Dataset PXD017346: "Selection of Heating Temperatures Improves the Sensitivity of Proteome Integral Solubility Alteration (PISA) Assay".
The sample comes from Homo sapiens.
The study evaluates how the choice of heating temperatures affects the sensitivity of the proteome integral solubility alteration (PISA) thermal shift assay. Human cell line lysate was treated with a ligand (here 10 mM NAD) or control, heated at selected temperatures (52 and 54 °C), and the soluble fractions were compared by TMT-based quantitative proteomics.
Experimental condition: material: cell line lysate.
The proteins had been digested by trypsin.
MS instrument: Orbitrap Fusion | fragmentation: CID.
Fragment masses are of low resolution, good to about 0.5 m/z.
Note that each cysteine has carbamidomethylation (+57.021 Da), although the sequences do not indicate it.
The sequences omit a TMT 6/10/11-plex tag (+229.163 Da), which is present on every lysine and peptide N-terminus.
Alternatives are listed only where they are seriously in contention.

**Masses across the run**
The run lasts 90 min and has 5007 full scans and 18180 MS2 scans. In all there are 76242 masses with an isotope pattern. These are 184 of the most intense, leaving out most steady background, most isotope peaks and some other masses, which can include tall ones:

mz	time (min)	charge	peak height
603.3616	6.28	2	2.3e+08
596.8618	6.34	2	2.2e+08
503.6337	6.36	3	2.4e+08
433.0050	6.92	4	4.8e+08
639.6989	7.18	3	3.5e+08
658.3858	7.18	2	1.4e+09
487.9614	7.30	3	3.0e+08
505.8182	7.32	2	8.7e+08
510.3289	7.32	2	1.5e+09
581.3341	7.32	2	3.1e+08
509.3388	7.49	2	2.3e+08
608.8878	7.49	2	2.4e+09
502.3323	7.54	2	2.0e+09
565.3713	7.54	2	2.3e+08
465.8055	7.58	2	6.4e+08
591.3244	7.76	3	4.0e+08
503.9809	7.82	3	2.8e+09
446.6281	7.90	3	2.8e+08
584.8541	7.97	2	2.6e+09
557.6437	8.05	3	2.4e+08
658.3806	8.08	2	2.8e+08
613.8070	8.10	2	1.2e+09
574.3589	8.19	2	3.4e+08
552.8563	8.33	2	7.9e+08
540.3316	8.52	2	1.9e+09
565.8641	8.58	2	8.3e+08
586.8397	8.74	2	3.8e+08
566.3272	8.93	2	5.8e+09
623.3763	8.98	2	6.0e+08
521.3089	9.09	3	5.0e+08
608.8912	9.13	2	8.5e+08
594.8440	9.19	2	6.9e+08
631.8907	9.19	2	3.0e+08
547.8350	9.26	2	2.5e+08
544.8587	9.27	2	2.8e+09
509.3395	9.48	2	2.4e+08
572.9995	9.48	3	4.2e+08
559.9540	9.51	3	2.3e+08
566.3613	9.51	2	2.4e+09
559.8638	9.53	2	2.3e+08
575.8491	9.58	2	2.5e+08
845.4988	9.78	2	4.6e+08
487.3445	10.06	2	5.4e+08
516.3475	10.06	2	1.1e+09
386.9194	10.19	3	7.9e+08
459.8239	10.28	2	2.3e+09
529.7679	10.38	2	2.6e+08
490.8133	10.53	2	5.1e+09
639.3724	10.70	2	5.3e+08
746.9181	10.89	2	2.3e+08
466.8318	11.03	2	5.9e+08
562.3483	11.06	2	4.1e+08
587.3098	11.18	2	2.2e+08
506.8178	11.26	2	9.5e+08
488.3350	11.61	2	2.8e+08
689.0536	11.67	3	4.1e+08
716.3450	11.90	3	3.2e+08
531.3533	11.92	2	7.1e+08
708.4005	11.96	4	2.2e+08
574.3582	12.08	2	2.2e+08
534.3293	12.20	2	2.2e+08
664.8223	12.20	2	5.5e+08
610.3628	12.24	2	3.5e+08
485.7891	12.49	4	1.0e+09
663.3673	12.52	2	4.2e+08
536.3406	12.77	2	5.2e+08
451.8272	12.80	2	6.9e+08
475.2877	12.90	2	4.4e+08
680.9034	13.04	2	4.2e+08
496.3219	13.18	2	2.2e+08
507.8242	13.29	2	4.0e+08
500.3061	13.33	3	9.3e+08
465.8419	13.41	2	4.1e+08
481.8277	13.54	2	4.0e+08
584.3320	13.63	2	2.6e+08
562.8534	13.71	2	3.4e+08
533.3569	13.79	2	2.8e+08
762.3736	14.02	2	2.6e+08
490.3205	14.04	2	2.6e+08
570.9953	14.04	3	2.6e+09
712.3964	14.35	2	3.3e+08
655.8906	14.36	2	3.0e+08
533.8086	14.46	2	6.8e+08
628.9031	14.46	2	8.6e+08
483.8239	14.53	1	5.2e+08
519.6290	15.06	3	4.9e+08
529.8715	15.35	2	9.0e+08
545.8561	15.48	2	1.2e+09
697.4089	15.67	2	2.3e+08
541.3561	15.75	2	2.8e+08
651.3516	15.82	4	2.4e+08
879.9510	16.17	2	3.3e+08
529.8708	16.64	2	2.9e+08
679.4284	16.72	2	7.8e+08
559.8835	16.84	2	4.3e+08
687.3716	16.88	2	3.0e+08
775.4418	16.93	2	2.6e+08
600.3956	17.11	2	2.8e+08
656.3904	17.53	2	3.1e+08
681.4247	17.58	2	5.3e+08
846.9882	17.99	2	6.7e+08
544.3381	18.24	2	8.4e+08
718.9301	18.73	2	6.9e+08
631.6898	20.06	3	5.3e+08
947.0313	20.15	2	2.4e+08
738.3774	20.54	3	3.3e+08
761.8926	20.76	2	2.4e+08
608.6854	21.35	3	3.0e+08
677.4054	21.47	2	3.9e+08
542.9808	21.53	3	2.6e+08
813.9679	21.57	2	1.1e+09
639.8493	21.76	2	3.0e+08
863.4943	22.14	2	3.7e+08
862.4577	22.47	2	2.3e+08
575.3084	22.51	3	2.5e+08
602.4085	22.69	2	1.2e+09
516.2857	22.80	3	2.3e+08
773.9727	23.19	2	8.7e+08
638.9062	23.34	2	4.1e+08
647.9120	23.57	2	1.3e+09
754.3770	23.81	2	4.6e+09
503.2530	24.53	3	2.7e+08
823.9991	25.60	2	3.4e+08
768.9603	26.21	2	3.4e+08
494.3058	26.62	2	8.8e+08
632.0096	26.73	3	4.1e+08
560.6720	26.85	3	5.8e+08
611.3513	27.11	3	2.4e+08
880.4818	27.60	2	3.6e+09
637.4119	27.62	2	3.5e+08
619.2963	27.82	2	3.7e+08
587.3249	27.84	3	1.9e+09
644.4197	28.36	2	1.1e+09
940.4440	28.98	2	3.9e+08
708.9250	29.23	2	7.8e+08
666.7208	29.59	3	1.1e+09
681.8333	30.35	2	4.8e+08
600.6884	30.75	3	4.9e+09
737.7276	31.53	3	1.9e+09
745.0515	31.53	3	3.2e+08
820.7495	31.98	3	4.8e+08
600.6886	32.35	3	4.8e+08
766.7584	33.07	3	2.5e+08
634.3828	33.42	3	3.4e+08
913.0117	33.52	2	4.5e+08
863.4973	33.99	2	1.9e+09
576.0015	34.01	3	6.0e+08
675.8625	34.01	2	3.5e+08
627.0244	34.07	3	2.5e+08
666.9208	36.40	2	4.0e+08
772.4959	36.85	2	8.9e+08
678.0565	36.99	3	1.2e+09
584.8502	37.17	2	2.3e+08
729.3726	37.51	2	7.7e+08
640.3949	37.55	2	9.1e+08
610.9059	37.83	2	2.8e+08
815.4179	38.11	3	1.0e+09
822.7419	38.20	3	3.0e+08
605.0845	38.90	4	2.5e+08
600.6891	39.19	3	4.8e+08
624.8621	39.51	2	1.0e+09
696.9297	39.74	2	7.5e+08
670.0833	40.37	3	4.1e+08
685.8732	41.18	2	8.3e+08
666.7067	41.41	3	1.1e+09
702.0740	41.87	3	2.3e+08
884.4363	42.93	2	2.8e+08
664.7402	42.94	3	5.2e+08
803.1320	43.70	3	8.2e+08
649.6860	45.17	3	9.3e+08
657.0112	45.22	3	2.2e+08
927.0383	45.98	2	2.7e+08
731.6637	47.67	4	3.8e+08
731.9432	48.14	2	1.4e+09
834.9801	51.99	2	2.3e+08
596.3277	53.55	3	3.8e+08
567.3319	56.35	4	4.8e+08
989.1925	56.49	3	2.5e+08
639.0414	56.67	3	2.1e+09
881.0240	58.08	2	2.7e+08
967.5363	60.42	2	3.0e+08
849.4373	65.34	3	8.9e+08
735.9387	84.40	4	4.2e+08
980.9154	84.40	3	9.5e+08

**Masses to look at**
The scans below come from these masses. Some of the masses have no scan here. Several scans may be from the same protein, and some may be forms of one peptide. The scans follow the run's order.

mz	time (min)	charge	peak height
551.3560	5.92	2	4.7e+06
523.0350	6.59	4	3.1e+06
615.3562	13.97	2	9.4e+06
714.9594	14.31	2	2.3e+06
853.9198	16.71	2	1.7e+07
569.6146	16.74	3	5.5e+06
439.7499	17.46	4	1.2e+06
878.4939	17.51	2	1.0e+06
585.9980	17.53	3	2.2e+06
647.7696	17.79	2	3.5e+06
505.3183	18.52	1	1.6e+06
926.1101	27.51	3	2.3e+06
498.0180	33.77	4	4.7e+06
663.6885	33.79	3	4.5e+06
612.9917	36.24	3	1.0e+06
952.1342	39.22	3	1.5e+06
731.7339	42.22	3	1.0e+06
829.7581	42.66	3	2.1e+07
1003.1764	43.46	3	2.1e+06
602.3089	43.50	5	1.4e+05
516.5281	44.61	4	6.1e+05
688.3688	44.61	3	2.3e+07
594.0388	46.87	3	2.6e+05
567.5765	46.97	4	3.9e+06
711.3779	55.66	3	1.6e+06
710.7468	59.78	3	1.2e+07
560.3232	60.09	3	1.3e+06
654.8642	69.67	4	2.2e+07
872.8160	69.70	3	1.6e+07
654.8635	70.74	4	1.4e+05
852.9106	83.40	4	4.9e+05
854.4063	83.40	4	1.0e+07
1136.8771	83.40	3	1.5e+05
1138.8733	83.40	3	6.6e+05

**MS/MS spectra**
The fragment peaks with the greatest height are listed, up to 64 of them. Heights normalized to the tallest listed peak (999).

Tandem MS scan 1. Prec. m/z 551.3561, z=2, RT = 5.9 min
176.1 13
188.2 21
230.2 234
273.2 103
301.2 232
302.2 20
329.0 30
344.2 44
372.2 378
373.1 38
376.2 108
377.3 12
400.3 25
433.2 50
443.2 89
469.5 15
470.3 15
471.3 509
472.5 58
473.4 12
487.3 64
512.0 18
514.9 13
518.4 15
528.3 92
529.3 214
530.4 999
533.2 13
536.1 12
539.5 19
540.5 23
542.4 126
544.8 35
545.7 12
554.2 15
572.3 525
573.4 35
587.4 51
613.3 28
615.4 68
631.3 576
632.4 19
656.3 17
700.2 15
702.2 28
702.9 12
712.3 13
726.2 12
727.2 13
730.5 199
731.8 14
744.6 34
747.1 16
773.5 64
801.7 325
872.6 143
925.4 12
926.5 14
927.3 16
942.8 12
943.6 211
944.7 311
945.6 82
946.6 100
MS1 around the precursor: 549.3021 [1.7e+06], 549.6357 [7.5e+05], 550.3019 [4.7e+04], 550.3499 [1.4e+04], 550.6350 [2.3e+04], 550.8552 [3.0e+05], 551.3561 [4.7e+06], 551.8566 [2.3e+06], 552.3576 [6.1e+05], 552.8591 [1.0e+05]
Proposed peptide: AAVTPGK
Certainty: 0.95
From: Nucleolin (NCL, P19338)
Fragment annotation:
* 530.4 = y3
* 631.3 = y4
* 572.3 = b4
* 471.3 = b3
* 372.2 = b2
* 801.7 = y6
* 301.2 = b1
* 730.5 = y5
* 542.4 = p-H2O++
* 376.2 = y1
* 273.2 = a1
* 443.2 = a3
* 433.2 = y2
* 344.2 = a2
* 373.1 = b2 isotope
* 573.4 = b4 isotope
* 613.3 = y4-H2O
* 632.4 = y4 isotope
* 377.3 = y1 isotope

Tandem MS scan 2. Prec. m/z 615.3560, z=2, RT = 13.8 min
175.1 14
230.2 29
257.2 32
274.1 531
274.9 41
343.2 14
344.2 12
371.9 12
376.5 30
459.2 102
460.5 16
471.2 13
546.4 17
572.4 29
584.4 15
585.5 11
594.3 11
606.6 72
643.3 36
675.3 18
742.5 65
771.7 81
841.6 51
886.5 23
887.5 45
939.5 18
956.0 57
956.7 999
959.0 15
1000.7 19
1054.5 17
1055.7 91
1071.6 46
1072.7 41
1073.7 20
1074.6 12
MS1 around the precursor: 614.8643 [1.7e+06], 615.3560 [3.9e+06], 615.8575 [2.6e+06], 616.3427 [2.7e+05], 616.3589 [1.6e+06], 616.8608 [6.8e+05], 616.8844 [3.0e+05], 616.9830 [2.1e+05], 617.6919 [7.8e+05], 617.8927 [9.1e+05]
Proposed peptide: NDLAVVDVR
Certainty: 0.99
From: Nucleolin (NCL, P19338)
Fragment annotation:
* 956.7 = b7
* 274.1 = y2
* 459.2 = b2
* 1055.7 = b8
* 771.7 = y7
* 606.6 = p-H2O++
* 742.5 = b5
* 841.6 = b6
* 643.3 = b4
* 257.2 = y2-NH3
* 572.4 = b3
* 886.5 = y8
* 175.1 = y1

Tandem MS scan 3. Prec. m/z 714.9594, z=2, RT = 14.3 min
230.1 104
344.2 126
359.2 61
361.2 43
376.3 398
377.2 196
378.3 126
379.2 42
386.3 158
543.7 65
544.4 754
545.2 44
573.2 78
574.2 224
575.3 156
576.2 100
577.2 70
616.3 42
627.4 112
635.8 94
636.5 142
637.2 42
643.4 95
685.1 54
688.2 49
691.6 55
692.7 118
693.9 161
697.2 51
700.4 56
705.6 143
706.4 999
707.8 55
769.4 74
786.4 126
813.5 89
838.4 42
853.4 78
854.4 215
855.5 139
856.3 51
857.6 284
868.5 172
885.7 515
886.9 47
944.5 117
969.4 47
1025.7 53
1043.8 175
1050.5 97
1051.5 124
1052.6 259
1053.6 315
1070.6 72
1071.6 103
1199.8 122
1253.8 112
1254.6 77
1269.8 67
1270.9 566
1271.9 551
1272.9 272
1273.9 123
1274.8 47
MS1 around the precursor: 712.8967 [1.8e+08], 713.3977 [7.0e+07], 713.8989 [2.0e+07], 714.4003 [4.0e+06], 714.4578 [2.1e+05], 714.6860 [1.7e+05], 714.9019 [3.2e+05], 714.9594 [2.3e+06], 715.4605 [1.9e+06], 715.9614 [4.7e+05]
Proposed peptide: RVMGLVPAK
Certainty: 0.99
From: Fatty acid synthase (FASN, P49327)
Fragment annotation:
* 706.4 = p-H2O++
* 544.4 = y3
* 885.7 = b6
* 376.3 = y1
* 1053.6 = b8
* 857.6 = a6
* 868.5 = b6-NH3
* 386.3 = b1
* 786.4 = b5
* 944.5 = y7
* 643.4 = y4
* 813.5 = y6
* 769.4 = b5-NH3
* 359.2 = y1-NH3
* 545.2 = y3 isotope
* 616.3 = b3

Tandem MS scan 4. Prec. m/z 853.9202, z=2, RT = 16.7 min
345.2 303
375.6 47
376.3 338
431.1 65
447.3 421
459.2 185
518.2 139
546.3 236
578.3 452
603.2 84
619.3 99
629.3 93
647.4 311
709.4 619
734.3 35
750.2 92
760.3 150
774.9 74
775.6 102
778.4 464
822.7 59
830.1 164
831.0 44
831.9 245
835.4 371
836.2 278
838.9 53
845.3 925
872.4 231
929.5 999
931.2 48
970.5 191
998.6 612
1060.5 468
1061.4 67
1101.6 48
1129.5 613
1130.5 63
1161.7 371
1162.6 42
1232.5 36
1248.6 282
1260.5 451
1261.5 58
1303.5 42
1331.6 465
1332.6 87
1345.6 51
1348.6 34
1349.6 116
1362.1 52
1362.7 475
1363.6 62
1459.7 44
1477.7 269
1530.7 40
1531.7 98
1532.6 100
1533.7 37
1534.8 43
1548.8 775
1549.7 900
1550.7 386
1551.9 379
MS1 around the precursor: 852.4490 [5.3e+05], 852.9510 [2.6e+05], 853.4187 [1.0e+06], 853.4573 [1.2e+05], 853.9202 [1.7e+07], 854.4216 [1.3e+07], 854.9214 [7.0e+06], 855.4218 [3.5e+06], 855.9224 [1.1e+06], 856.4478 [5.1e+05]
Proposed peptide: DNSTMGYMMAK
Certainty: 0.99
From: Heat shock protein HSP 90-beta (HSP90AB1, P08238) (or a close relative)
Fragment annotation:
* 929.5 = y6
* 845.3 = p-H2O++
* 709.4 = y4
* 1129.5 = b8
* 1362.7 = y10
* 1060.5 = y7
* 1331.6 = b10
* 778.4 = b5
* 578.3 = y3
* 1260.5 = b9
* 447.3 = y2
* 1161.7 = y8
* 835.4 = b6
* 376.3 = y1
* 647.4 = b4
* 345.2 = b1
* 1248.6 = y9
* 546.3 = b3
* 872.4 = y5
* 970.5 = a7
* 459.2 = b2
* 760.3 = b5-H2O
* 518.2 = a3
* 619.3 = a4
* 629.3 = b4-H2O
* 1332.6 = b10 isotope
* 1061.4 = y7 isotope
* 1130.5 = b8 isotope
* 1363.6 = y10 isotope
* 1261.5 = b9 isotope
* 1345.6 = y10-NH3
* 1162.6 = y8 isotope
* 1232.5 = a9

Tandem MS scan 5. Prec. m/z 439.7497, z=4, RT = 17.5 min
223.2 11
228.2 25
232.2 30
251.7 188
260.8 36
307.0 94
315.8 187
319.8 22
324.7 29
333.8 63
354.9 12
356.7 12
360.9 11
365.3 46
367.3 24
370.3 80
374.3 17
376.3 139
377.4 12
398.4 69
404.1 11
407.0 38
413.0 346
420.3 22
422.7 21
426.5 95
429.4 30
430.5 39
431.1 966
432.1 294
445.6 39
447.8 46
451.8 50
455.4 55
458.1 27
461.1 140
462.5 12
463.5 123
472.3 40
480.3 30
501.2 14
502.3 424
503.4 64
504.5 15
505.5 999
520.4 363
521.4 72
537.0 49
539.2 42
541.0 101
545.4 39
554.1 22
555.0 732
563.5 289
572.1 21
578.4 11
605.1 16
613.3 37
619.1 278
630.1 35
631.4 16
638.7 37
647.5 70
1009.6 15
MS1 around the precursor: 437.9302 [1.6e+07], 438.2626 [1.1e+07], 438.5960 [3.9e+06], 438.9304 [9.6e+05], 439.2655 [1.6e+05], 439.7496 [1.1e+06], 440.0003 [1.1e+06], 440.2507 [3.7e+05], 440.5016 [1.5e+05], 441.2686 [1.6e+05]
Proposed peptide: HLWEVDVQGSK
Certainty: 0.99
From: Argininosuccinate lyase (ASL, P04424)
Fragment annotation:
* 505.5 = b6++
* 555.0 = b7++
* 502.3 = y3-H2O
* 520.4 = y3
* 619.1 = b8++
* 376.3 = y1
* 463.5 = y2
* 521.4 = y3 isotope
* 647.5 = b9++
* 398.4 = b4++
* 333.8 = b3++
* 447.8 = b5++
* 260.8 = y3++
* 480.3 = b2
* 367.3 = b1
* 1009.6 = b6
* 377.4 = y1 isotope

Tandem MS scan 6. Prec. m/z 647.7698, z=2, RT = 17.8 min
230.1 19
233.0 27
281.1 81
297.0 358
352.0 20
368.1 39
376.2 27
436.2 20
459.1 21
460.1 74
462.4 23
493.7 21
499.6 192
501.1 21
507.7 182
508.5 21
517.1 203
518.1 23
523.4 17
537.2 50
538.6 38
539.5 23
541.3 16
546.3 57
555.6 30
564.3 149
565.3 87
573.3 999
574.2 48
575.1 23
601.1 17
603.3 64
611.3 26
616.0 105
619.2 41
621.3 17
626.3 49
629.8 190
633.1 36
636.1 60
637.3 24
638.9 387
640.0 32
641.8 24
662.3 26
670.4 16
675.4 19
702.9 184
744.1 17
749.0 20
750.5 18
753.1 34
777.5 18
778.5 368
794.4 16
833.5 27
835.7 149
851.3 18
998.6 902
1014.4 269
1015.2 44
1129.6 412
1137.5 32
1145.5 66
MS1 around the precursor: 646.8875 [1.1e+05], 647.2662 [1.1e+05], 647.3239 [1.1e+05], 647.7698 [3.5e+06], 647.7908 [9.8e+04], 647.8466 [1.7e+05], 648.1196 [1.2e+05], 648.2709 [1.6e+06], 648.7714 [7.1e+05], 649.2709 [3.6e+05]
Relative to scan 4, the neutral mass is about 412.30 Da lighter. The peaks in common include scan 4's b2, b3 and b5. Shifted by that mass: scan 4's y4 to 297.0 (y2 here), y5 to 460.1 (y3 here), y6 to 517.1 (y4 here).
Proposed peptide: DNSTMGYM[+15.9949]M
Certainty: 0.50
Could also be: DNSTM[+15.9949]GYMM [0.35]; DNSTMGYMM[+15.9949] [0.10]
Same sequence; the site is what is uncertain.
From: Heat shock protein HSP 90-beta (HSP90AB1, P08238) (or a close relative)
Fragment annotation (first sequence):
* 998.6 = b7
* 638.9 = p-H2O++
* 778.5 = b5
* 297.0 = y2
* 517.1 = y4
* 460.1 = y3
* 1145.5 = b8
* 546.3 = b3
* 518.1 = y4 isotope
* 459.1 = b2

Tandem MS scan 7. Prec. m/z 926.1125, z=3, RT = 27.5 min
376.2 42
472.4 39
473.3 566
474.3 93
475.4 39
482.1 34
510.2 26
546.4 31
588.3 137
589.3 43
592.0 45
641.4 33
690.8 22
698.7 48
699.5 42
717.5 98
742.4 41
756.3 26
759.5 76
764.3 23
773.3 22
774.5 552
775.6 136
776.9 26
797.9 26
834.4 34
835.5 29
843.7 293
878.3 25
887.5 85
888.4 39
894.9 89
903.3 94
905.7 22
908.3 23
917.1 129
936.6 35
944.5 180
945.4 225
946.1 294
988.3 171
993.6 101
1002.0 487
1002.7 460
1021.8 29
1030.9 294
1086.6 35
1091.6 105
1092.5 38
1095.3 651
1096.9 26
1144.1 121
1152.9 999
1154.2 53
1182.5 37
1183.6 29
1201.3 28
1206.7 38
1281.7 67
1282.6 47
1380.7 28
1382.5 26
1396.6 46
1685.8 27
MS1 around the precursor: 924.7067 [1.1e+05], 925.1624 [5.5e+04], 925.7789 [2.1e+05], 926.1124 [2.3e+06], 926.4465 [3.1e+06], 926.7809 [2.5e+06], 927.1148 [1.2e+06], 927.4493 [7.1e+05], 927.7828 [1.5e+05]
Proposed peptide: HDYNYPYVDSSDFGLGEDPK
Certainty: 0.99
From: Sprouty-related, EVH1 domain-containing protein 2 (SPRED2, Q7Z698)
Fragment annotation:
* 1152.9 = b18++
* 1095.3 = b17++
* 473.3 = y2
* 774.5 = y5
* 1002.0 = b15++
* 1030.9 = b16++
* 843.7 = b12++
* 945.4 = b14++
* 944.5 = y7
* 588.3 = y3
* 775.6 = y5 isotope
* 917.1 = b13++
* 1091.6 = y8
* 717.5 = y4
* 474.3 = y2 isotope
* 887.5 = y6
* 759.5 = b4
* 1281.7 = b8
* 1282.6 = b8 isotope
* 1396.6 = b9
* 592.0 = b7++
* 589.3 = y3 isotope
* 376.2 = y1
* 888.4 = y6 isotope
* 1092.5 = y8 isotope
* 1206.7 = y9
* 1182.5 = b7
* 936.6 = b14-H2O++
* 834.4 = b12-H2O++
* 482.1 = b2
* 641.4 = b8++
* 546.4 = y8++
* 1183.6 = b7 isotope
* 1380.7 = y11
* 1685.8 = b12
* 797.9 = y13++
* 510.2 = b6++
* 776.9 = b11-H2O++
* 690.8 = y11++

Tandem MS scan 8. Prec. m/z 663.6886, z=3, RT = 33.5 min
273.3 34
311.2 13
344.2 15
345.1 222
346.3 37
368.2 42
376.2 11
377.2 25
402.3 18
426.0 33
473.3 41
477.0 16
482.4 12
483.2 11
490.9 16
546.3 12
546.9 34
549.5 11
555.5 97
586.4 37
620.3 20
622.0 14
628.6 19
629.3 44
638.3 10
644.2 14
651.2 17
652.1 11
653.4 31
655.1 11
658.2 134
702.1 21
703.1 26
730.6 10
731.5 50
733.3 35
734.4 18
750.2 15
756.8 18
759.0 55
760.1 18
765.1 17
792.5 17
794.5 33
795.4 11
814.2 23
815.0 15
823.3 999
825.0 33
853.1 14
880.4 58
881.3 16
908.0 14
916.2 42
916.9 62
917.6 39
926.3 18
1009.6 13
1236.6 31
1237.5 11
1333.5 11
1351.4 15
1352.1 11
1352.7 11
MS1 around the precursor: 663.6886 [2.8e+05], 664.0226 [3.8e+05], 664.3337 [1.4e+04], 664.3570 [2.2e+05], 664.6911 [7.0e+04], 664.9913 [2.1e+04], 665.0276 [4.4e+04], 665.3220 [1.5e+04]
Proposed peptide: DHRDNLEFFLAGIGR
Certainty: 0.99
From: Fatty acid synthase (FASN, P49327)
Fragment annotation:
* 823.3 = y14++ or b12++
* 345.1 = y3 or b1
* 555.5 = b7++
* 880.4 = y8
* 759.0 = b10++
* 473.3 = y5
* 586.4 = y6
* 733.3 = y7
* 794.5 = b11++
* 1236.6 = y11
* 377.2 = b4++
* 734.4 = y7 isotope
* 881.3 = y8 isotope
* 1237.5 = y11 isotope

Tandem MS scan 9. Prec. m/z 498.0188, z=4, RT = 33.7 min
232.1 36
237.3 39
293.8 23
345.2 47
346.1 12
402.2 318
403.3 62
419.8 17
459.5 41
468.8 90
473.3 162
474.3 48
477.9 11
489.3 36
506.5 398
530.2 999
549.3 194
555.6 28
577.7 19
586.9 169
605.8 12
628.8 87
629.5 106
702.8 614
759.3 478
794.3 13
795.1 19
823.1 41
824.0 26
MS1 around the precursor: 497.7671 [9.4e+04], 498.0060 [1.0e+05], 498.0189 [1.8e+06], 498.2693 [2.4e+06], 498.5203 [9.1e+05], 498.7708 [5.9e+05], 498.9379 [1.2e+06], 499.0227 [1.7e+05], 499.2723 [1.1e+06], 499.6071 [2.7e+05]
Same neutral mass as scan 8, at another charge and at about the same time. Shared peaks include that scan's b7++, b10++ and y5.
Proposed peptide: DHRDNLEFFLAGIGR
Certainty: 0.99
From: Fatty acid synthase (FASN, P49327)
Fragment annotation:
* 530.2 = b11+++
* 702.8 = b9++
* 759.3 = b10++
* 506.5 = b10+++
* 402.2 = y4
* 549.3 = y14+++ or b12+++
* 586.9 = b13+++
* 473.3 = y5
* 468.8 = b9+++
* 628.8 = b8++
* 403.3 = y4 isotope
* 474.3 = y5 isotope
* 237.3 = y5++
* 232.1 = y2
* 555.6 = b7++
* 293.8 = y6++

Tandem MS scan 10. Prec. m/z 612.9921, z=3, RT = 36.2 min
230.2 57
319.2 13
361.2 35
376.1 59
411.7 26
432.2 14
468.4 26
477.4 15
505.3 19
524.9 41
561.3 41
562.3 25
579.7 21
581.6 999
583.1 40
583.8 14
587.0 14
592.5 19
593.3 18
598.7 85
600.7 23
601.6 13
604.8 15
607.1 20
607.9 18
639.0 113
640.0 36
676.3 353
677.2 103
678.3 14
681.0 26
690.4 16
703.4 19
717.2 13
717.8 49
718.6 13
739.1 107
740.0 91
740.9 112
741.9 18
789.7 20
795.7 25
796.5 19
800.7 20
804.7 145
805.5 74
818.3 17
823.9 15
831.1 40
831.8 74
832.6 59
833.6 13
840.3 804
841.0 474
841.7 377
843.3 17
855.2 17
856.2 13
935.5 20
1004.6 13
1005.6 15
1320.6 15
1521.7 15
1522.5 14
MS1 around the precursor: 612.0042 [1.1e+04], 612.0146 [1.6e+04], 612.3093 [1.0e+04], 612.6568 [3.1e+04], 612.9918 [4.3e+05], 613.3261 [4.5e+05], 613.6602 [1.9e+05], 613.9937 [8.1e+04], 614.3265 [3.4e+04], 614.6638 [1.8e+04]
Proposed peptide: unidentified

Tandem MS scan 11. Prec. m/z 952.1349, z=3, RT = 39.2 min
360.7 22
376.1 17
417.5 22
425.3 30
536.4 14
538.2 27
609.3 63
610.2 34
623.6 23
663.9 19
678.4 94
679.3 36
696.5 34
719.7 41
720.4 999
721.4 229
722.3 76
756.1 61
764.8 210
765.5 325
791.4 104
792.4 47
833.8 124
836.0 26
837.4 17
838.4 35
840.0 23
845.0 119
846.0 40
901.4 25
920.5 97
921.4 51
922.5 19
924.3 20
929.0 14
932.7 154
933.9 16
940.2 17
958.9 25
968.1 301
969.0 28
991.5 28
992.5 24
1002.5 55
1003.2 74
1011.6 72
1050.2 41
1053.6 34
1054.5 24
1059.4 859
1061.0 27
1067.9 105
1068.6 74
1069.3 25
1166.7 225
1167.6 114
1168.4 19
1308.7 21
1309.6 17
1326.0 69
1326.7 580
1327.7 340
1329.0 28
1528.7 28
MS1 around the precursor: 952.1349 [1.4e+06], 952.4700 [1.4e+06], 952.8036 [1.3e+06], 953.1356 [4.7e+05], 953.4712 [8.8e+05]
Proposed peptide: SYEIDSEICPPDDLASLPSCK
Certainty: 0.99
From: CDK5 regulatory subunit-associated protein 2 (CDK5RAP2, Q96SN8)
Fragment annotation:
* 720.4 = y4
* 1059.4 = b17-H2O++
* 1326.7 = b9
* 1327.7 = b9 isotope
* 968.1 = b15++
* 721.4 = y4 isotope
* 1166.7 = b8
* 764.8 = y12++
* 932.7 = b14++
* 833.8 = y5
* 845.0 = y13++
* 1167.6 = b8 isotope
* 1067.9 = b17++
* 920.5 = y6
* 1011.6 = b16++
* 609.3 = b3
* 1002.5 = b16-H2O++
* 921.4 = y6 isotope
* 1053.6 = b7
* 991.5 = y7
* 1528.7 = y12
* 836.0 = y13-H2O++
* 958.9 = b15-H2O++
* 901.4 = y14++
* 1054.5 = b7 isotope
* 360.7 = y4++
* 1308.7 = b9-H2O
* 924.3 = b6
* 837.4 = b5
* 1309.6 = b9-H2O isotope
* 536.4 = y2

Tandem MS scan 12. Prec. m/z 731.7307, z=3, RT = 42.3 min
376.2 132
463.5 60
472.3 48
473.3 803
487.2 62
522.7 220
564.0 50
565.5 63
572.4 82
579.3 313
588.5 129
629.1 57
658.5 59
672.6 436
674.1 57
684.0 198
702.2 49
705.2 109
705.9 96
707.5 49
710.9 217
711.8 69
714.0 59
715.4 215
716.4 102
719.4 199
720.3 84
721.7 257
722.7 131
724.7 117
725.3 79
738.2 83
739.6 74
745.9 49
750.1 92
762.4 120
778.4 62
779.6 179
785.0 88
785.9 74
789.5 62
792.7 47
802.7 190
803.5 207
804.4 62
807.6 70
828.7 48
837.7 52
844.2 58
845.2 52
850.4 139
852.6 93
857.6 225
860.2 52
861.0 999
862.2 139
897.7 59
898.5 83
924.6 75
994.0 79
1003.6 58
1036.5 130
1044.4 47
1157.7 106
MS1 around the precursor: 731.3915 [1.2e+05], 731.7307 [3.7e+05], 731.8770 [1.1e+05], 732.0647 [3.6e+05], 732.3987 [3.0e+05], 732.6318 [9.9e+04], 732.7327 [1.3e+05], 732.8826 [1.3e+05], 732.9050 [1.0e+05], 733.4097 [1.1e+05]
Proposed peptide: RMNTLQAIWMMDPK
Certainty: 0.99
From: Heat shock protein 75 kDa, mitochondrial (TRAP1, Q12931)
Fragment annotation:
* 861.0 = b12++
* 473.3 = y2
* 672.6 = b9++
* 579.3 = b8++
* 522.7 = b7++
* 715.4 = b4-NH3
* 803.5 = b11++
* 719.4 = y4
* 850.4 = y5
* 376.2 = y1
* 1036.5 = y6
* 588.5 = y3
* 1157.7 = b8
* 716.4 = b4-NH3 isotope
* 720.3 = y4 isotope
* 738.2 = b10++

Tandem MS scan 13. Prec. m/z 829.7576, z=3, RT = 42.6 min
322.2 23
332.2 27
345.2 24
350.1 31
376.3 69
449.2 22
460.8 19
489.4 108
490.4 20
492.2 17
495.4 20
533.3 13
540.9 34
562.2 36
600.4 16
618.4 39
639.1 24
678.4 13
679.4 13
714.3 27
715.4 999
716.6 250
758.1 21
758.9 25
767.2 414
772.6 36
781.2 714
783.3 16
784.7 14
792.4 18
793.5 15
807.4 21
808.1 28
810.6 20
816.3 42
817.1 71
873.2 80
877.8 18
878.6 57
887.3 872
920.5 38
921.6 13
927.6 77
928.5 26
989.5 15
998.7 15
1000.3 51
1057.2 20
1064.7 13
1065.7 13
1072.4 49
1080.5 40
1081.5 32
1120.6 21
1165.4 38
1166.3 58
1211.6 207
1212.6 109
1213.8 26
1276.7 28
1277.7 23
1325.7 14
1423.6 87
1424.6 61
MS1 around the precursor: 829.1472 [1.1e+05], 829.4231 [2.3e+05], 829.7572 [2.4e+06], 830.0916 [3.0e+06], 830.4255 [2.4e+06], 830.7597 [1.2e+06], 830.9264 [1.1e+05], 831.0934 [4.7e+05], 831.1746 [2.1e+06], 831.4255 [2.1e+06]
Proposed peptide: DFWNQCMPDHVIPEIK
Certainty: 0.99
From: Probable ATP-dependent RNA helicase DHX40 (DHX40, Q8IX18)
Fragment annotation:
* 715.4 = y4
* 887.3 = b12++
* 781.2 = b10++
* 716.6 = y4 isotope
* 1211.6 = b7
* 1212.6 = b7 isotope
* 489.4 = y2
* 1423.6 = b9
* 927.6 = y6
* 376.3 = y1
* 1424.6 = b9 isotope
* 1080.5 = b6
* 618.4 = y3
* 920.5 = b5
* 1081.5 = b6 isotope
* 1276.7 = y9
* 928.5 = y6 isotope
* 639.1 = y9++
* 345.2 = b1
* 1277.7 = y9 isotope
* 490.4 = y2 isotope
* 792.4 = b4
* 492.2 = b2
* 1064.7 = y7
* 678.4 = b3
* 921.6 = b5 isotope

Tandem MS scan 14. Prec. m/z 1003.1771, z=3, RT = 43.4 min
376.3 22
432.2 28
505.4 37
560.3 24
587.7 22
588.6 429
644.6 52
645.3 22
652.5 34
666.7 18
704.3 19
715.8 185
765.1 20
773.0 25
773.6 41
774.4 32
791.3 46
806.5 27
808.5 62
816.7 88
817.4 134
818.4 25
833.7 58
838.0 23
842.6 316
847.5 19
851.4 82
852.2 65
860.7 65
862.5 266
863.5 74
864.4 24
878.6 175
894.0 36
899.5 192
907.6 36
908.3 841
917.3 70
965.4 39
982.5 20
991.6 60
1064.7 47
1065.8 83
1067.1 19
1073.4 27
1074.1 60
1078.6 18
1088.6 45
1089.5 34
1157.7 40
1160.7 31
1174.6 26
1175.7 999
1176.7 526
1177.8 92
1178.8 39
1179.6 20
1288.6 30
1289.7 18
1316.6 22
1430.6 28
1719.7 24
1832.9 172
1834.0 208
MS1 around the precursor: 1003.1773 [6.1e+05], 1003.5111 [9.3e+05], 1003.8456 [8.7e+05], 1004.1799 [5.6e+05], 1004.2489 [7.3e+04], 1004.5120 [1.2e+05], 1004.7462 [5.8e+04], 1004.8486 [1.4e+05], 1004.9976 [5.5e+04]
Proposed peptide: ENSSGSSPLDQVDSSLPSEPIFEK
Certainty: 0.99
From: E3 ubiquitin-protein ligase Praja-2 (PJA2, O43164)
Fragment annotation:
* 1175.7 = y8
* 908.3 = b16-H2O++
* 1176.7 = y8 isotope
* 588.6 = y8++
* 862.5 = y5
* 1834.0 = b16 isotope
* 715.8 = b12++
* 878.6 = b7
* 1832.9 = b16
* 816.7 = b14++
* 1065.8 = y17++
* 851.4 = b15-H2O++
* 863.5 = y5 isotope
* 991.6 = y6
* 1064.7 = b19-H2O++
* 791.3 = b6
* 1088.6 = b9
* 1157.7 = y8-H2O
* 965.4 = b17++
* 505.4 = y2
* 894.0 = y14-H2O++
* 1089.5 = b9 isotope
* 652.5 = y3
* 774.4 = b6-NH3
* 1288.6 = y9
* 1430.6 = b12
* 1073.4 = b19++
* 1719.7 = b15
* 560.3 = b3
* 376.3 = y1
* 704.3 = b5
* 1289.7 = y9 isotope
* 1078.6 = y7

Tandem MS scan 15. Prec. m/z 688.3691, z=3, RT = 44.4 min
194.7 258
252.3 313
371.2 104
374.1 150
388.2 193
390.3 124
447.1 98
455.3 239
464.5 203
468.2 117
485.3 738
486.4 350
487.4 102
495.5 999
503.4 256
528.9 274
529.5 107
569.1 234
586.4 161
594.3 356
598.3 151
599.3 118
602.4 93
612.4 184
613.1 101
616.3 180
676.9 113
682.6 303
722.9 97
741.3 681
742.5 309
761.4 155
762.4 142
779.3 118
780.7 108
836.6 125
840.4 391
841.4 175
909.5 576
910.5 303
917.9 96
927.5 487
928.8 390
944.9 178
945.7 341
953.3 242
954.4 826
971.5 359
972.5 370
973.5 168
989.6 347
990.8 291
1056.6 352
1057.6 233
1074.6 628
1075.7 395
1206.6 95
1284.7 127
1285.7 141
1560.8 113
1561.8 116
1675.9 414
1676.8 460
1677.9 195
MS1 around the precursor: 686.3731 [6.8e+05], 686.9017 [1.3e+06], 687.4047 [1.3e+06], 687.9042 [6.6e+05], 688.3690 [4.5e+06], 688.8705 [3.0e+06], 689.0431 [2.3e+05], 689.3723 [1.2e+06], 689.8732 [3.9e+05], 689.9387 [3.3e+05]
Proposed peptide: YSNFVSFPLYLN[+0.9840]GRR
Certainty: 0.98
From: Heat shock protein 75 kDa, mitochondrial (TRAP1, Q12931)
Fragment annotation:
* 495.5 = y8++
* 485.3 = y4-H2O
* 741.3 = b4
* 1074.6 = b7
* 909.5 = b6-H2O
* 927.5 = b6
* 1676.8 = b12 isotope
* 1675.9 = b12
* 1075.7 = b7 isotope
* 840.4 = b5
* 594.3 = b3
* 989.6 = y8
* 252.3 = y4++
* 742.5 = b4 isotope
* 682.6 = p-H2O+++
* 910.5 = b6-H2O isotope
* 528.9 = b7-H2O++ or y13+++
* 194.7 = y3++
* 503.4 = y4
* 569.1 = y9++
* 388.2 = y3
* 612.4 = y10++
* 616.3 = y5
* 944.9 = b14++
* 841.4 = b5 isotope
* 586.4 = b8++
* 761.4 = y6-H2O
* 598.3 = y5-H2O
* 1284.7 = b9
* 390.3 = y6++
* 779.3 = y6
* 1561.8 = b11 isotope
* 1560.8 = b11
* 371.2 = y3-NH3 or b4++
* 447.1 = y7++
* 1206.6 = y10-NH3

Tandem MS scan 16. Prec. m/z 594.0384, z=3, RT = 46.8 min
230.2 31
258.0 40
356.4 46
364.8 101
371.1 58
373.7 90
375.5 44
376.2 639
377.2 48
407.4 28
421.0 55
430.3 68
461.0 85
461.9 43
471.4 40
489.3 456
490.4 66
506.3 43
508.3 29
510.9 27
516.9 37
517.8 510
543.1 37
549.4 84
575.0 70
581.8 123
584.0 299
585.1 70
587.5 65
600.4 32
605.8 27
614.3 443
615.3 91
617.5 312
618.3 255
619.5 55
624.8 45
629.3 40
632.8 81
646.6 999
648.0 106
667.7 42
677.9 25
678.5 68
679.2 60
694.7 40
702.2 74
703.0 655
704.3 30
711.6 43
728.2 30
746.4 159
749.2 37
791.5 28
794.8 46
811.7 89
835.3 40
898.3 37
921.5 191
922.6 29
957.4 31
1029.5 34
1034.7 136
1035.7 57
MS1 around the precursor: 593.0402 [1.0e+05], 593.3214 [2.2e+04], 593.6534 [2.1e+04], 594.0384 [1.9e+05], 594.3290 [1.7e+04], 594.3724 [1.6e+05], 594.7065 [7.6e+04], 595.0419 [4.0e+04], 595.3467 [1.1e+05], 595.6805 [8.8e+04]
Proposed peptide: EAIAPPLLQELK
Certainty: 0.99
From: Fatty acid synthase (FASN, P49327)
Fragment annotation:
* 646.6 = b10++
* 703.0 = b11++
* 376.2 = y1
* 517.8 = b8++
* 489.3 = y2
* 614.3 = b4
* 584.0 = y8++
* 921.5 = b7
* 746.4 = y4
* 1034.7 = b8
* 581.8 = b9++
* 615.3 = b4 isotope
* 373.7 = y4++
* 461.0 = b7++
* 490.4 = y2 isotope
* 1035.7 = b8 isotope
* 377.2 = y1 isotope
* 600.4 = y3-H2O
* 922.6 = b7 isotope

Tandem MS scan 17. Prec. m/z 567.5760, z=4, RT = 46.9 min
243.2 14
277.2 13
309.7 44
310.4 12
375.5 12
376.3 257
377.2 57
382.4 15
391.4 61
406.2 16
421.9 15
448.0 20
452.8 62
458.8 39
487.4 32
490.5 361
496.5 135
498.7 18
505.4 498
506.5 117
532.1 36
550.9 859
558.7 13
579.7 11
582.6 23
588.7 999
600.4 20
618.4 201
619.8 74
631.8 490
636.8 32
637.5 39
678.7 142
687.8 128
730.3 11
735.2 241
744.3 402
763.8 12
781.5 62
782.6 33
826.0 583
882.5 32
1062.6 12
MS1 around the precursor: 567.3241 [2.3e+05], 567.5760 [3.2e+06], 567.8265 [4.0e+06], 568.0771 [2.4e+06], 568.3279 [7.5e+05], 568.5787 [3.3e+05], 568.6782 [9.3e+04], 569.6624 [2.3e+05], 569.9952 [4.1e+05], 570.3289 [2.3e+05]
Proposed peptide: HSQFIGYPITLYLEK
Certainty: 0.60
Could also be: HSQFLGYPITLYLEK [0.40]
The I/L forms fit the peaks equally well.
From: Heat shock protein HSP 90-beta (HSP90AB1, P08238) (or a close relative)
Fragment annotation (first sequence):
* 505.4 = y2
* 744.3 = b11++
* 376.3 = y1
* 735.2 = b11-H2O++
* 618.4 = y3
* 678.7 = b10-H2O++
* 687.8 = b10++
* 506.5 = y2 isotope
* 781.5 = y4
* 391.4 = y4++
* 377.2 = y1 isotope
* 309.7 = y3++
* 532.1 = b7++
* 782.6 = y4 isotope
* 487.4 = y2-H2O
* 636.8 = b9++
* 582.6 = b3
* 1062.6 = b7

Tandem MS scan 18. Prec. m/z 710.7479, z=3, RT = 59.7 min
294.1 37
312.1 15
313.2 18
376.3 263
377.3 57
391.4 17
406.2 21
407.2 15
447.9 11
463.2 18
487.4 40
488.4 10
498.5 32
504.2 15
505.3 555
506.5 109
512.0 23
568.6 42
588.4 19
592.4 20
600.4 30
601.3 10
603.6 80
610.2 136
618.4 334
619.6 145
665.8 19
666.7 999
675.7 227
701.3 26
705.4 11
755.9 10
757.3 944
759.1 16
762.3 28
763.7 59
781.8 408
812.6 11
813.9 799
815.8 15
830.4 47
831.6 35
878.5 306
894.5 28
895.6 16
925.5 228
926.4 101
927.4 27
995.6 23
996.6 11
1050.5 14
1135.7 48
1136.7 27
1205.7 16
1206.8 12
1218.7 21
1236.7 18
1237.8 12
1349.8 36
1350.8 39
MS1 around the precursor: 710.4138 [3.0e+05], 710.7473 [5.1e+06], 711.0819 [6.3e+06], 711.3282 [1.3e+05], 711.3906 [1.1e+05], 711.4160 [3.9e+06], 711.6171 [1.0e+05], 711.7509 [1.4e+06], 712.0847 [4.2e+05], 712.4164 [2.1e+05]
Proposed peptide: SQFIGYPITLYLEK
Certainty: 0.55
Could also be: SQFLGYPITLYLEK [0.40]
The I/L forms fit the peaks equally well.
From: Heat shock protein HSP 90-beta (HSP90AB1, P08238) (or a close relative)
Fragment annotation (first sequence):
* 666.7 = b10-H2O++
* 757.3 = b11++
* 813.9 = b12++
* 505.3 = y2
* 618.4 = y3
* 878.5 = b13++
* 376.3 = y1
* 925.5 = b6
* 675.7 = b10++
* 610.2 = b9-H2O++
* 506.5 = y2 isotope
* 926.4 = b6 isotope
* 603.6 = y8++
* 377.3 = y1 isotope
* 1135.7 = b8
* 568.6 = b8++
* 487.4 = y2-H2O
* 1350.8 = y9-H2O
* 1349.8 = b10
* 498.5 = y6++
* 600.4 = y3-H2O
* 762.3 = b5
* 894.5 = y5
* 1136.7 = b8 isotope
* 995.6 = y6
* 512.0 = b7++
* 1218.7 = b9-H2O
* 592.4 = b3
* 1236.7 = b9
* 895.6 = y5 isotope
* 1205.7 = y8
* 1237.8 = b9 isotope
* 1206.8 = y8 isotope
* 996.6 = y6 isotope
* 705.4 = b4
* 601.3 = y3-H2O isotope
* 488.4 = y2-H2O isotope

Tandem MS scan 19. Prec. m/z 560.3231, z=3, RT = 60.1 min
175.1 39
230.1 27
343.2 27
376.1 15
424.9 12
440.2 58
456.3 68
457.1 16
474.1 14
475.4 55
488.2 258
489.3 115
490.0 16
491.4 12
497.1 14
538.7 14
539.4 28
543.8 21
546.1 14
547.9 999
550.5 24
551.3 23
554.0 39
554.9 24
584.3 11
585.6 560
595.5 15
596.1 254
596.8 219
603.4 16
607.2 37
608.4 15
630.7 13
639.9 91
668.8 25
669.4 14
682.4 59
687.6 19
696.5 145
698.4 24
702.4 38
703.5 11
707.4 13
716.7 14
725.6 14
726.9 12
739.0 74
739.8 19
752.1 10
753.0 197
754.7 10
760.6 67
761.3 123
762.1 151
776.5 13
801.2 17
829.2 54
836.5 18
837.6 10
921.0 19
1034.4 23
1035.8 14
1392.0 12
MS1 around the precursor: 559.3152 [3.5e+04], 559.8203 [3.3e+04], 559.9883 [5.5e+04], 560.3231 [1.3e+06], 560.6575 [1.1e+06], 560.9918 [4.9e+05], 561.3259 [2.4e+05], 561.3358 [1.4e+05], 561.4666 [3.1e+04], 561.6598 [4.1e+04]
Proposed peptide: LLELQEVDSLLR plus a sodium ion in place of a proton (+21.982 Da), site not determined
Certainty: 0.90
From: Integrin beta-4 (ITGB4, P16144)
Fragment annotation:
* 547.9 = y9++
* 585.6 = b3
* 488.2 = y4
* 596.1 = b8++
* 753.0 = b11++
* 696.5 = b10++
* 639.9 = b9++
* 456.3 = b2
* 175.1 = y1
* 702.4 = y6
* 343.2 = b1
* 668.8 = y11++
* 698.4 = b4
* 457.1 = b2 isotope
* 703.5 = y6 isotope

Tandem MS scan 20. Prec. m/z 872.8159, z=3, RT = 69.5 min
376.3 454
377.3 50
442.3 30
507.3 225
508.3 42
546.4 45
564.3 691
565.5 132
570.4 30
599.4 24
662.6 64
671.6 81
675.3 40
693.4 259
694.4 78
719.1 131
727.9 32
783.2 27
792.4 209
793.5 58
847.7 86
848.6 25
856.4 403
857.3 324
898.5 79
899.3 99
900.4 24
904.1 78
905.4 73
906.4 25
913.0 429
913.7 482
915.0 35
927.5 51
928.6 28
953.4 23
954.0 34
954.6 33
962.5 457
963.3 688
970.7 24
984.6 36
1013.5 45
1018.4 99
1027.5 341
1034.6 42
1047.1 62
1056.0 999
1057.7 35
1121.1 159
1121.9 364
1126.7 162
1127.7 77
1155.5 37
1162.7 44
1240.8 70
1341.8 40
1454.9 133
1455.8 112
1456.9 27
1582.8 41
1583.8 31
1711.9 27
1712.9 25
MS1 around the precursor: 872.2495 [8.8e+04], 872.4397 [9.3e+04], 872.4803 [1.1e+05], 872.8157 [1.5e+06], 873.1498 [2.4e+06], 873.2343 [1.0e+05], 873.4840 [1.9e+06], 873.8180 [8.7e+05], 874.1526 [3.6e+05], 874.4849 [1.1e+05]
Proposed peptide: VIQGDGVDINTLQEIVEGMK
Certainty: 0.99
From: Nicotinamide phosphoribosyltransferase (NAMPT, P43490)
Fragment annotation:
* 1056.0 = b18++
* 564.3 = y3
* 962.5 = b16++
* 376.3 = y1
* 913.0 = b15++
* 856.4 = b14++
* 1027.5 = b17++
* 693.4 = y4
* 507.3 = y2
* 792.4 = y5
* 1126.7 = b9
* 1121.1 = b19++
* 1454.9 = b12
* 719.1 = b12-H2O++
* 1455.8 = b12 isotope
* 1018.4 = b17-H2O++ or b17-NH3++
* 847.7 = b14-H2O++
* 671.6 = b11++
* 898.5 = b7
* 904.1 = b15-H2O++
* 694.4 = y4 isotope
* 1127.7 = b9 isotope
* 905.4 = y6
* 1240.8 = b10
* 377.3 = y1 isotope
* 546.4 = y3-H2O
* 1013.5 = b8
* 1162.7 = y8
* 1034.6 = y7
* 508.3 = y2 isotope
* 1582.8 = b13
* 1341.8 = b11
* 675.3 = y4-H2O
* 727.9 = b12++
* 1583.8 = b13 isotope
* 570.4 = b3
* 442.3 = b2
* 1711.9 = b14
* 906.4 = y6 isotope
* 1712.9 = b14 isotope
* 599.4 = a4

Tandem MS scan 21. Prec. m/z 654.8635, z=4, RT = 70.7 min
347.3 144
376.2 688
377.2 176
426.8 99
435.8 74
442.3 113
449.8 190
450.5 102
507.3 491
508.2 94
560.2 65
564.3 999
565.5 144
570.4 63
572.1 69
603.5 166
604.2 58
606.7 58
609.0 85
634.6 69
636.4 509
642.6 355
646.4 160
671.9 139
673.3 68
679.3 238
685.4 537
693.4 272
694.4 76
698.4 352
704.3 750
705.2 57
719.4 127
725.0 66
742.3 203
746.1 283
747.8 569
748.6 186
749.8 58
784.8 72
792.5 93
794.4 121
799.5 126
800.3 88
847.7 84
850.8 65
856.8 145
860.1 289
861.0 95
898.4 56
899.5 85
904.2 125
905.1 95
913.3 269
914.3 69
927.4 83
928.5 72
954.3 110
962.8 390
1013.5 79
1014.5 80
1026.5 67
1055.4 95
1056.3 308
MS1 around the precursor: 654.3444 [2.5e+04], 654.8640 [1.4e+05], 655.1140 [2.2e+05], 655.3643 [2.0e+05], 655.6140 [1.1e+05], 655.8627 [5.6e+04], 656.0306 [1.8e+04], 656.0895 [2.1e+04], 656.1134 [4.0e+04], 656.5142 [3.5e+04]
The same neutral mass as scan 20, at another charge. The peaks in common include that scan's b14++, b15++, b16++, y1, y2, y3, y4 and y5.
Proposed peptide: VIQGDGVDINTLQEIVEGMK
Certainty: 0.99
From: Nicotinamide phosphoribosyltransferase (NAMPT, P43490)
Fragment annotation:
* 564.3 = y3
* 376.2 = y1
* 507.3 = y2
* 962.8 = b16++
* 860.1 = y13++
* 746.1 = y11++
* 693.4 = y4
* 913.3 = b15++
* 742.3 = b5
* 377.2 = y1 isotope
* 856.8 = b14++
* 347.3 = y4++
* 565.5 = y3 isotope
* 799.5 = b6
* 442.3 = b2
* 1055.4 = b18++
* 508.2 = y2 isotope
* 792.5 = y5
* 1013.5 = b8
* 694.4 = y4 isotope
* 570.4 = b3
* 898.4 = b7

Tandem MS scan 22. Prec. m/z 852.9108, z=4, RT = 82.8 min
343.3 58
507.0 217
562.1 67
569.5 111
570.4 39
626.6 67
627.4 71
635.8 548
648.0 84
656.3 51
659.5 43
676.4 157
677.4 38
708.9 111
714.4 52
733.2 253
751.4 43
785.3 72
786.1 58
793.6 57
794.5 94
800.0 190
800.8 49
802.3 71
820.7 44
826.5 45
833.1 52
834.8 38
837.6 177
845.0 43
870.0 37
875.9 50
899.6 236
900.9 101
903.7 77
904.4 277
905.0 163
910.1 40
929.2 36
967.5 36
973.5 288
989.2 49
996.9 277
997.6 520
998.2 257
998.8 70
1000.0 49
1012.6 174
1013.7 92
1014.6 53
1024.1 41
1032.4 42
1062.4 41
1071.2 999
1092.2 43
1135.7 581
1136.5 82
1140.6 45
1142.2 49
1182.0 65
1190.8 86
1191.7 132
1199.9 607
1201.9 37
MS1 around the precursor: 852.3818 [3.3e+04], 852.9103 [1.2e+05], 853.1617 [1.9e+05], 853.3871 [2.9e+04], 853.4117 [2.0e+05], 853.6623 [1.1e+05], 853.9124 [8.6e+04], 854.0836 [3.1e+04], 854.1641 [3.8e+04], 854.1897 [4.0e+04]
Proposed peptide: LPESENLQEFWDNLIGGVDM[+15.9949]VTDDDRR
Certainty: 0.99
From: Fatty acid synthase (FASN, P49327)
Fragment annotation:
* 973.5 = b14++
* 904.4 = y16++
* 996.9 = y17++
* 733.2 = y13++
* 899.6 = b6
* 507.0 = b7++
* 800.0 = y20+++
* 837.6 = y21+++ or y15-H2O++
* 1012.6 = b7
* 676.4 = y5
* 569.5 = b3
* 1013.7 = b7 isotope
* 648.0 = y11++
* 343.3 = b1
* 1140.6 = b8
* 570.4 = b3 isotope
* 677.4 = y5 isotope

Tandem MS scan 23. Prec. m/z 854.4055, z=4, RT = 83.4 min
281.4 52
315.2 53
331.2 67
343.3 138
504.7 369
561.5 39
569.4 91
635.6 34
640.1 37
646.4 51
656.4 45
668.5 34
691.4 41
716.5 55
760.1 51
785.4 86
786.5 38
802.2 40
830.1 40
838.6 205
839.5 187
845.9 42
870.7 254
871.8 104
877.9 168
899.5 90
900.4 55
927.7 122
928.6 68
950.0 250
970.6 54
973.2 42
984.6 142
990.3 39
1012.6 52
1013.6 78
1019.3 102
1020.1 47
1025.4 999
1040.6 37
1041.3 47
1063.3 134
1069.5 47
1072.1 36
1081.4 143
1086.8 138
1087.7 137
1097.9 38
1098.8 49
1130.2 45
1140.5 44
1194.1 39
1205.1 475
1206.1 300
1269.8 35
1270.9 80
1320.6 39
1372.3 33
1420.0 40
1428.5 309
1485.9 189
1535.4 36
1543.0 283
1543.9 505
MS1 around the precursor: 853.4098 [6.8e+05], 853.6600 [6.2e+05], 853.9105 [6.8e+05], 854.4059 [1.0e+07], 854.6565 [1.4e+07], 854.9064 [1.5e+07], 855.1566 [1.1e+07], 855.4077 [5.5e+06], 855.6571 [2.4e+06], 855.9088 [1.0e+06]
Relative to scan 22, this peptide measures about 5.98 Da heavier. Recurring here: that scan's b1, b3, b6, b7 and b8.
Proposed peptide: LPESENLQEFWDNLIGGVDMVTDDDRR plus a sodium ion in place of a proton (+21.982 Da), site not determined
Certainty: 0.90
From: Fatty acid synthase (FASN, P49327)
Fragment annotation:
* 1205.1 = b19++
* 504.7 = y8++
* 1543.0 = b25++
* 870.7 = b12++
* 838.6 = y15++
* 877.9 = y22+++
* 343.3 = b1
* 927.7 = b13++
* 569.4 = b3
* 899.5 = b6
* 785.4 = b5
* 331.2 = y2
* 900.4 = b6 isotope
* 315.2 = a1
* 1012.6 = b7
* 656.4 = b4
* 1140.5 = b8
* 786.5 = b5 isotope
* 1040.6 = b15++
* 1269.8 = b9
* 668.5 = y12++

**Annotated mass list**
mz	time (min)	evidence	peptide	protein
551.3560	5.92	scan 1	AAVTPGK	NCL
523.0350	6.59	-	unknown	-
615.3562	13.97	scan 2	NDLAVVDVR	NCL
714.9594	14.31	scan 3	RVMGLVPAK	FASN
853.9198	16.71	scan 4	DNSTMGYMMAK	HSP90AB1 (or a close relative)
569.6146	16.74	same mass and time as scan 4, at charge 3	DNSTMGYMMAK	HSP90AB1 (or a close relative)
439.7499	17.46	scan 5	HLWEVDVQGSK	ASL
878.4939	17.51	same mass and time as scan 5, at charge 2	HLWEVDVQGSK	ASL
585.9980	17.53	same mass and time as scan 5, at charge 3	HLWEVDVQGSK	ASL
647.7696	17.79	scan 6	DNSTMGYM[+15.9949]M (site uncertain)	HSP90AB1 (or a close relative)
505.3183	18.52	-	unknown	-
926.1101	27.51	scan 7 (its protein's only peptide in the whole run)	HDYNYPYVDSSDFGLGEDPK	SPRED2 (rests on one peptide)
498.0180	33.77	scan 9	DHRDNLEFFLAGIGR	FASN
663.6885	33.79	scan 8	DHRDNLEFFLAGIGR	FASN
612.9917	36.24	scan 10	unknown	-
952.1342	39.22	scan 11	SYEIDSEICPPDDLASLPSCK	CDK5RAP2
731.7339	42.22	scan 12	RMNTLQAIWMMDPK	TRAP1
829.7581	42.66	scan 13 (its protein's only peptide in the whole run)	DFWNQCMPDHVIPEIK	DHX40 (rests on one peptide)
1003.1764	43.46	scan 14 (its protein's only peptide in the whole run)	ENSSGSSPLDQVDSSLPSEPIFEK	PJA2 (rests on one peptide)
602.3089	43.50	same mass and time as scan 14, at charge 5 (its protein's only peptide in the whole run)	ENSSGSSPLDQVDSSLPSEPIFEK	PJA2 (rests on one peptide)
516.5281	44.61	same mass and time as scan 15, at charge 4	YSNFVSFPLYLN[+0.9840]GRR	TRAP1
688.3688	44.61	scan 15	YSNFVSFPLYLN[+0.9840]GRR	TRAP1
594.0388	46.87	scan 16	EAIAPPLLQELK	FASN
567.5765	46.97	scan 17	HSQFIGYPITLYLEK (I or L uncertain)	HSP90AB1 (or a close relative)
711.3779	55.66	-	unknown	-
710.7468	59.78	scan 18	SQFIGYPITLYLEK (I or L uncertain)	HSP90AB1 (or a close relative)
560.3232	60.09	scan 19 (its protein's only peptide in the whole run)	LLELQEVDSLLR, carrying a sodium ion in place of a proton (+21.982 Da) at an undetermined site	ITGB4 (rests on one peptide)
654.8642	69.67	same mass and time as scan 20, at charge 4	VIQGDGVDINTLQEIVEGMK	NAMPT
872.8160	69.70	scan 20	VIQGDGVDINTLQEIVEGMK	NAMPT
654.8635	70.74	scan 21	VIQGDGVDINTLQEIVEGMK	NAMPT
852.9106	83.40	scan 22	LPESENLQEFWDNLIGGVDM[+15.9949]VTDDDRR	FASN
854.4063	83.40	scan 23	LPESENLQEFWDNLIGGVDMVTDDDRR + a sodium ion in place of a proton (+21.982 Da) (site open)	FASN
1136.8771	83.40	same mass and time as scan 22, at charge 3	LPESENLQEFWDNLIGGVDM[+15.9949]VTDDDRR	FASN
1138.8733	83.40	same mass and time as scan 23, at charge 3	LPESENLQEFWDNLIGGVDMVTDDDRR plus a sodium ion in place of a proton (+21.982 Da), site not determined	FASN

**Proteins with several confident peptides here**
- Scans 1 and 2: 2 peptides of Nucleolin (NCL, P19338). These scans cover residues 81-87 and 334-342 of its 710 residues.
- Scans 3, 8, 9, 16, 22 and 23: 4 peptides of Fatty acid synthase (FASN, P49327). These scans cover residues 13-39, 688-699, 788-802 and 1612-1620 of its 2511 residues.
- Scans 4, 6, 17 and 18: 4 peptides of Heat shock protein HSP 90-beta (HSP90AB1, P08238). These scans cover residues 205-219 and 613-623 of its 724 residues. Each could also come from a close relative.
- Scans 12 and 15: 2 peptides of Heat shock protein 75 kDa, mitochondrial (TRAP1, Q12931). These scans cover residues 277-304 of its 704 residues.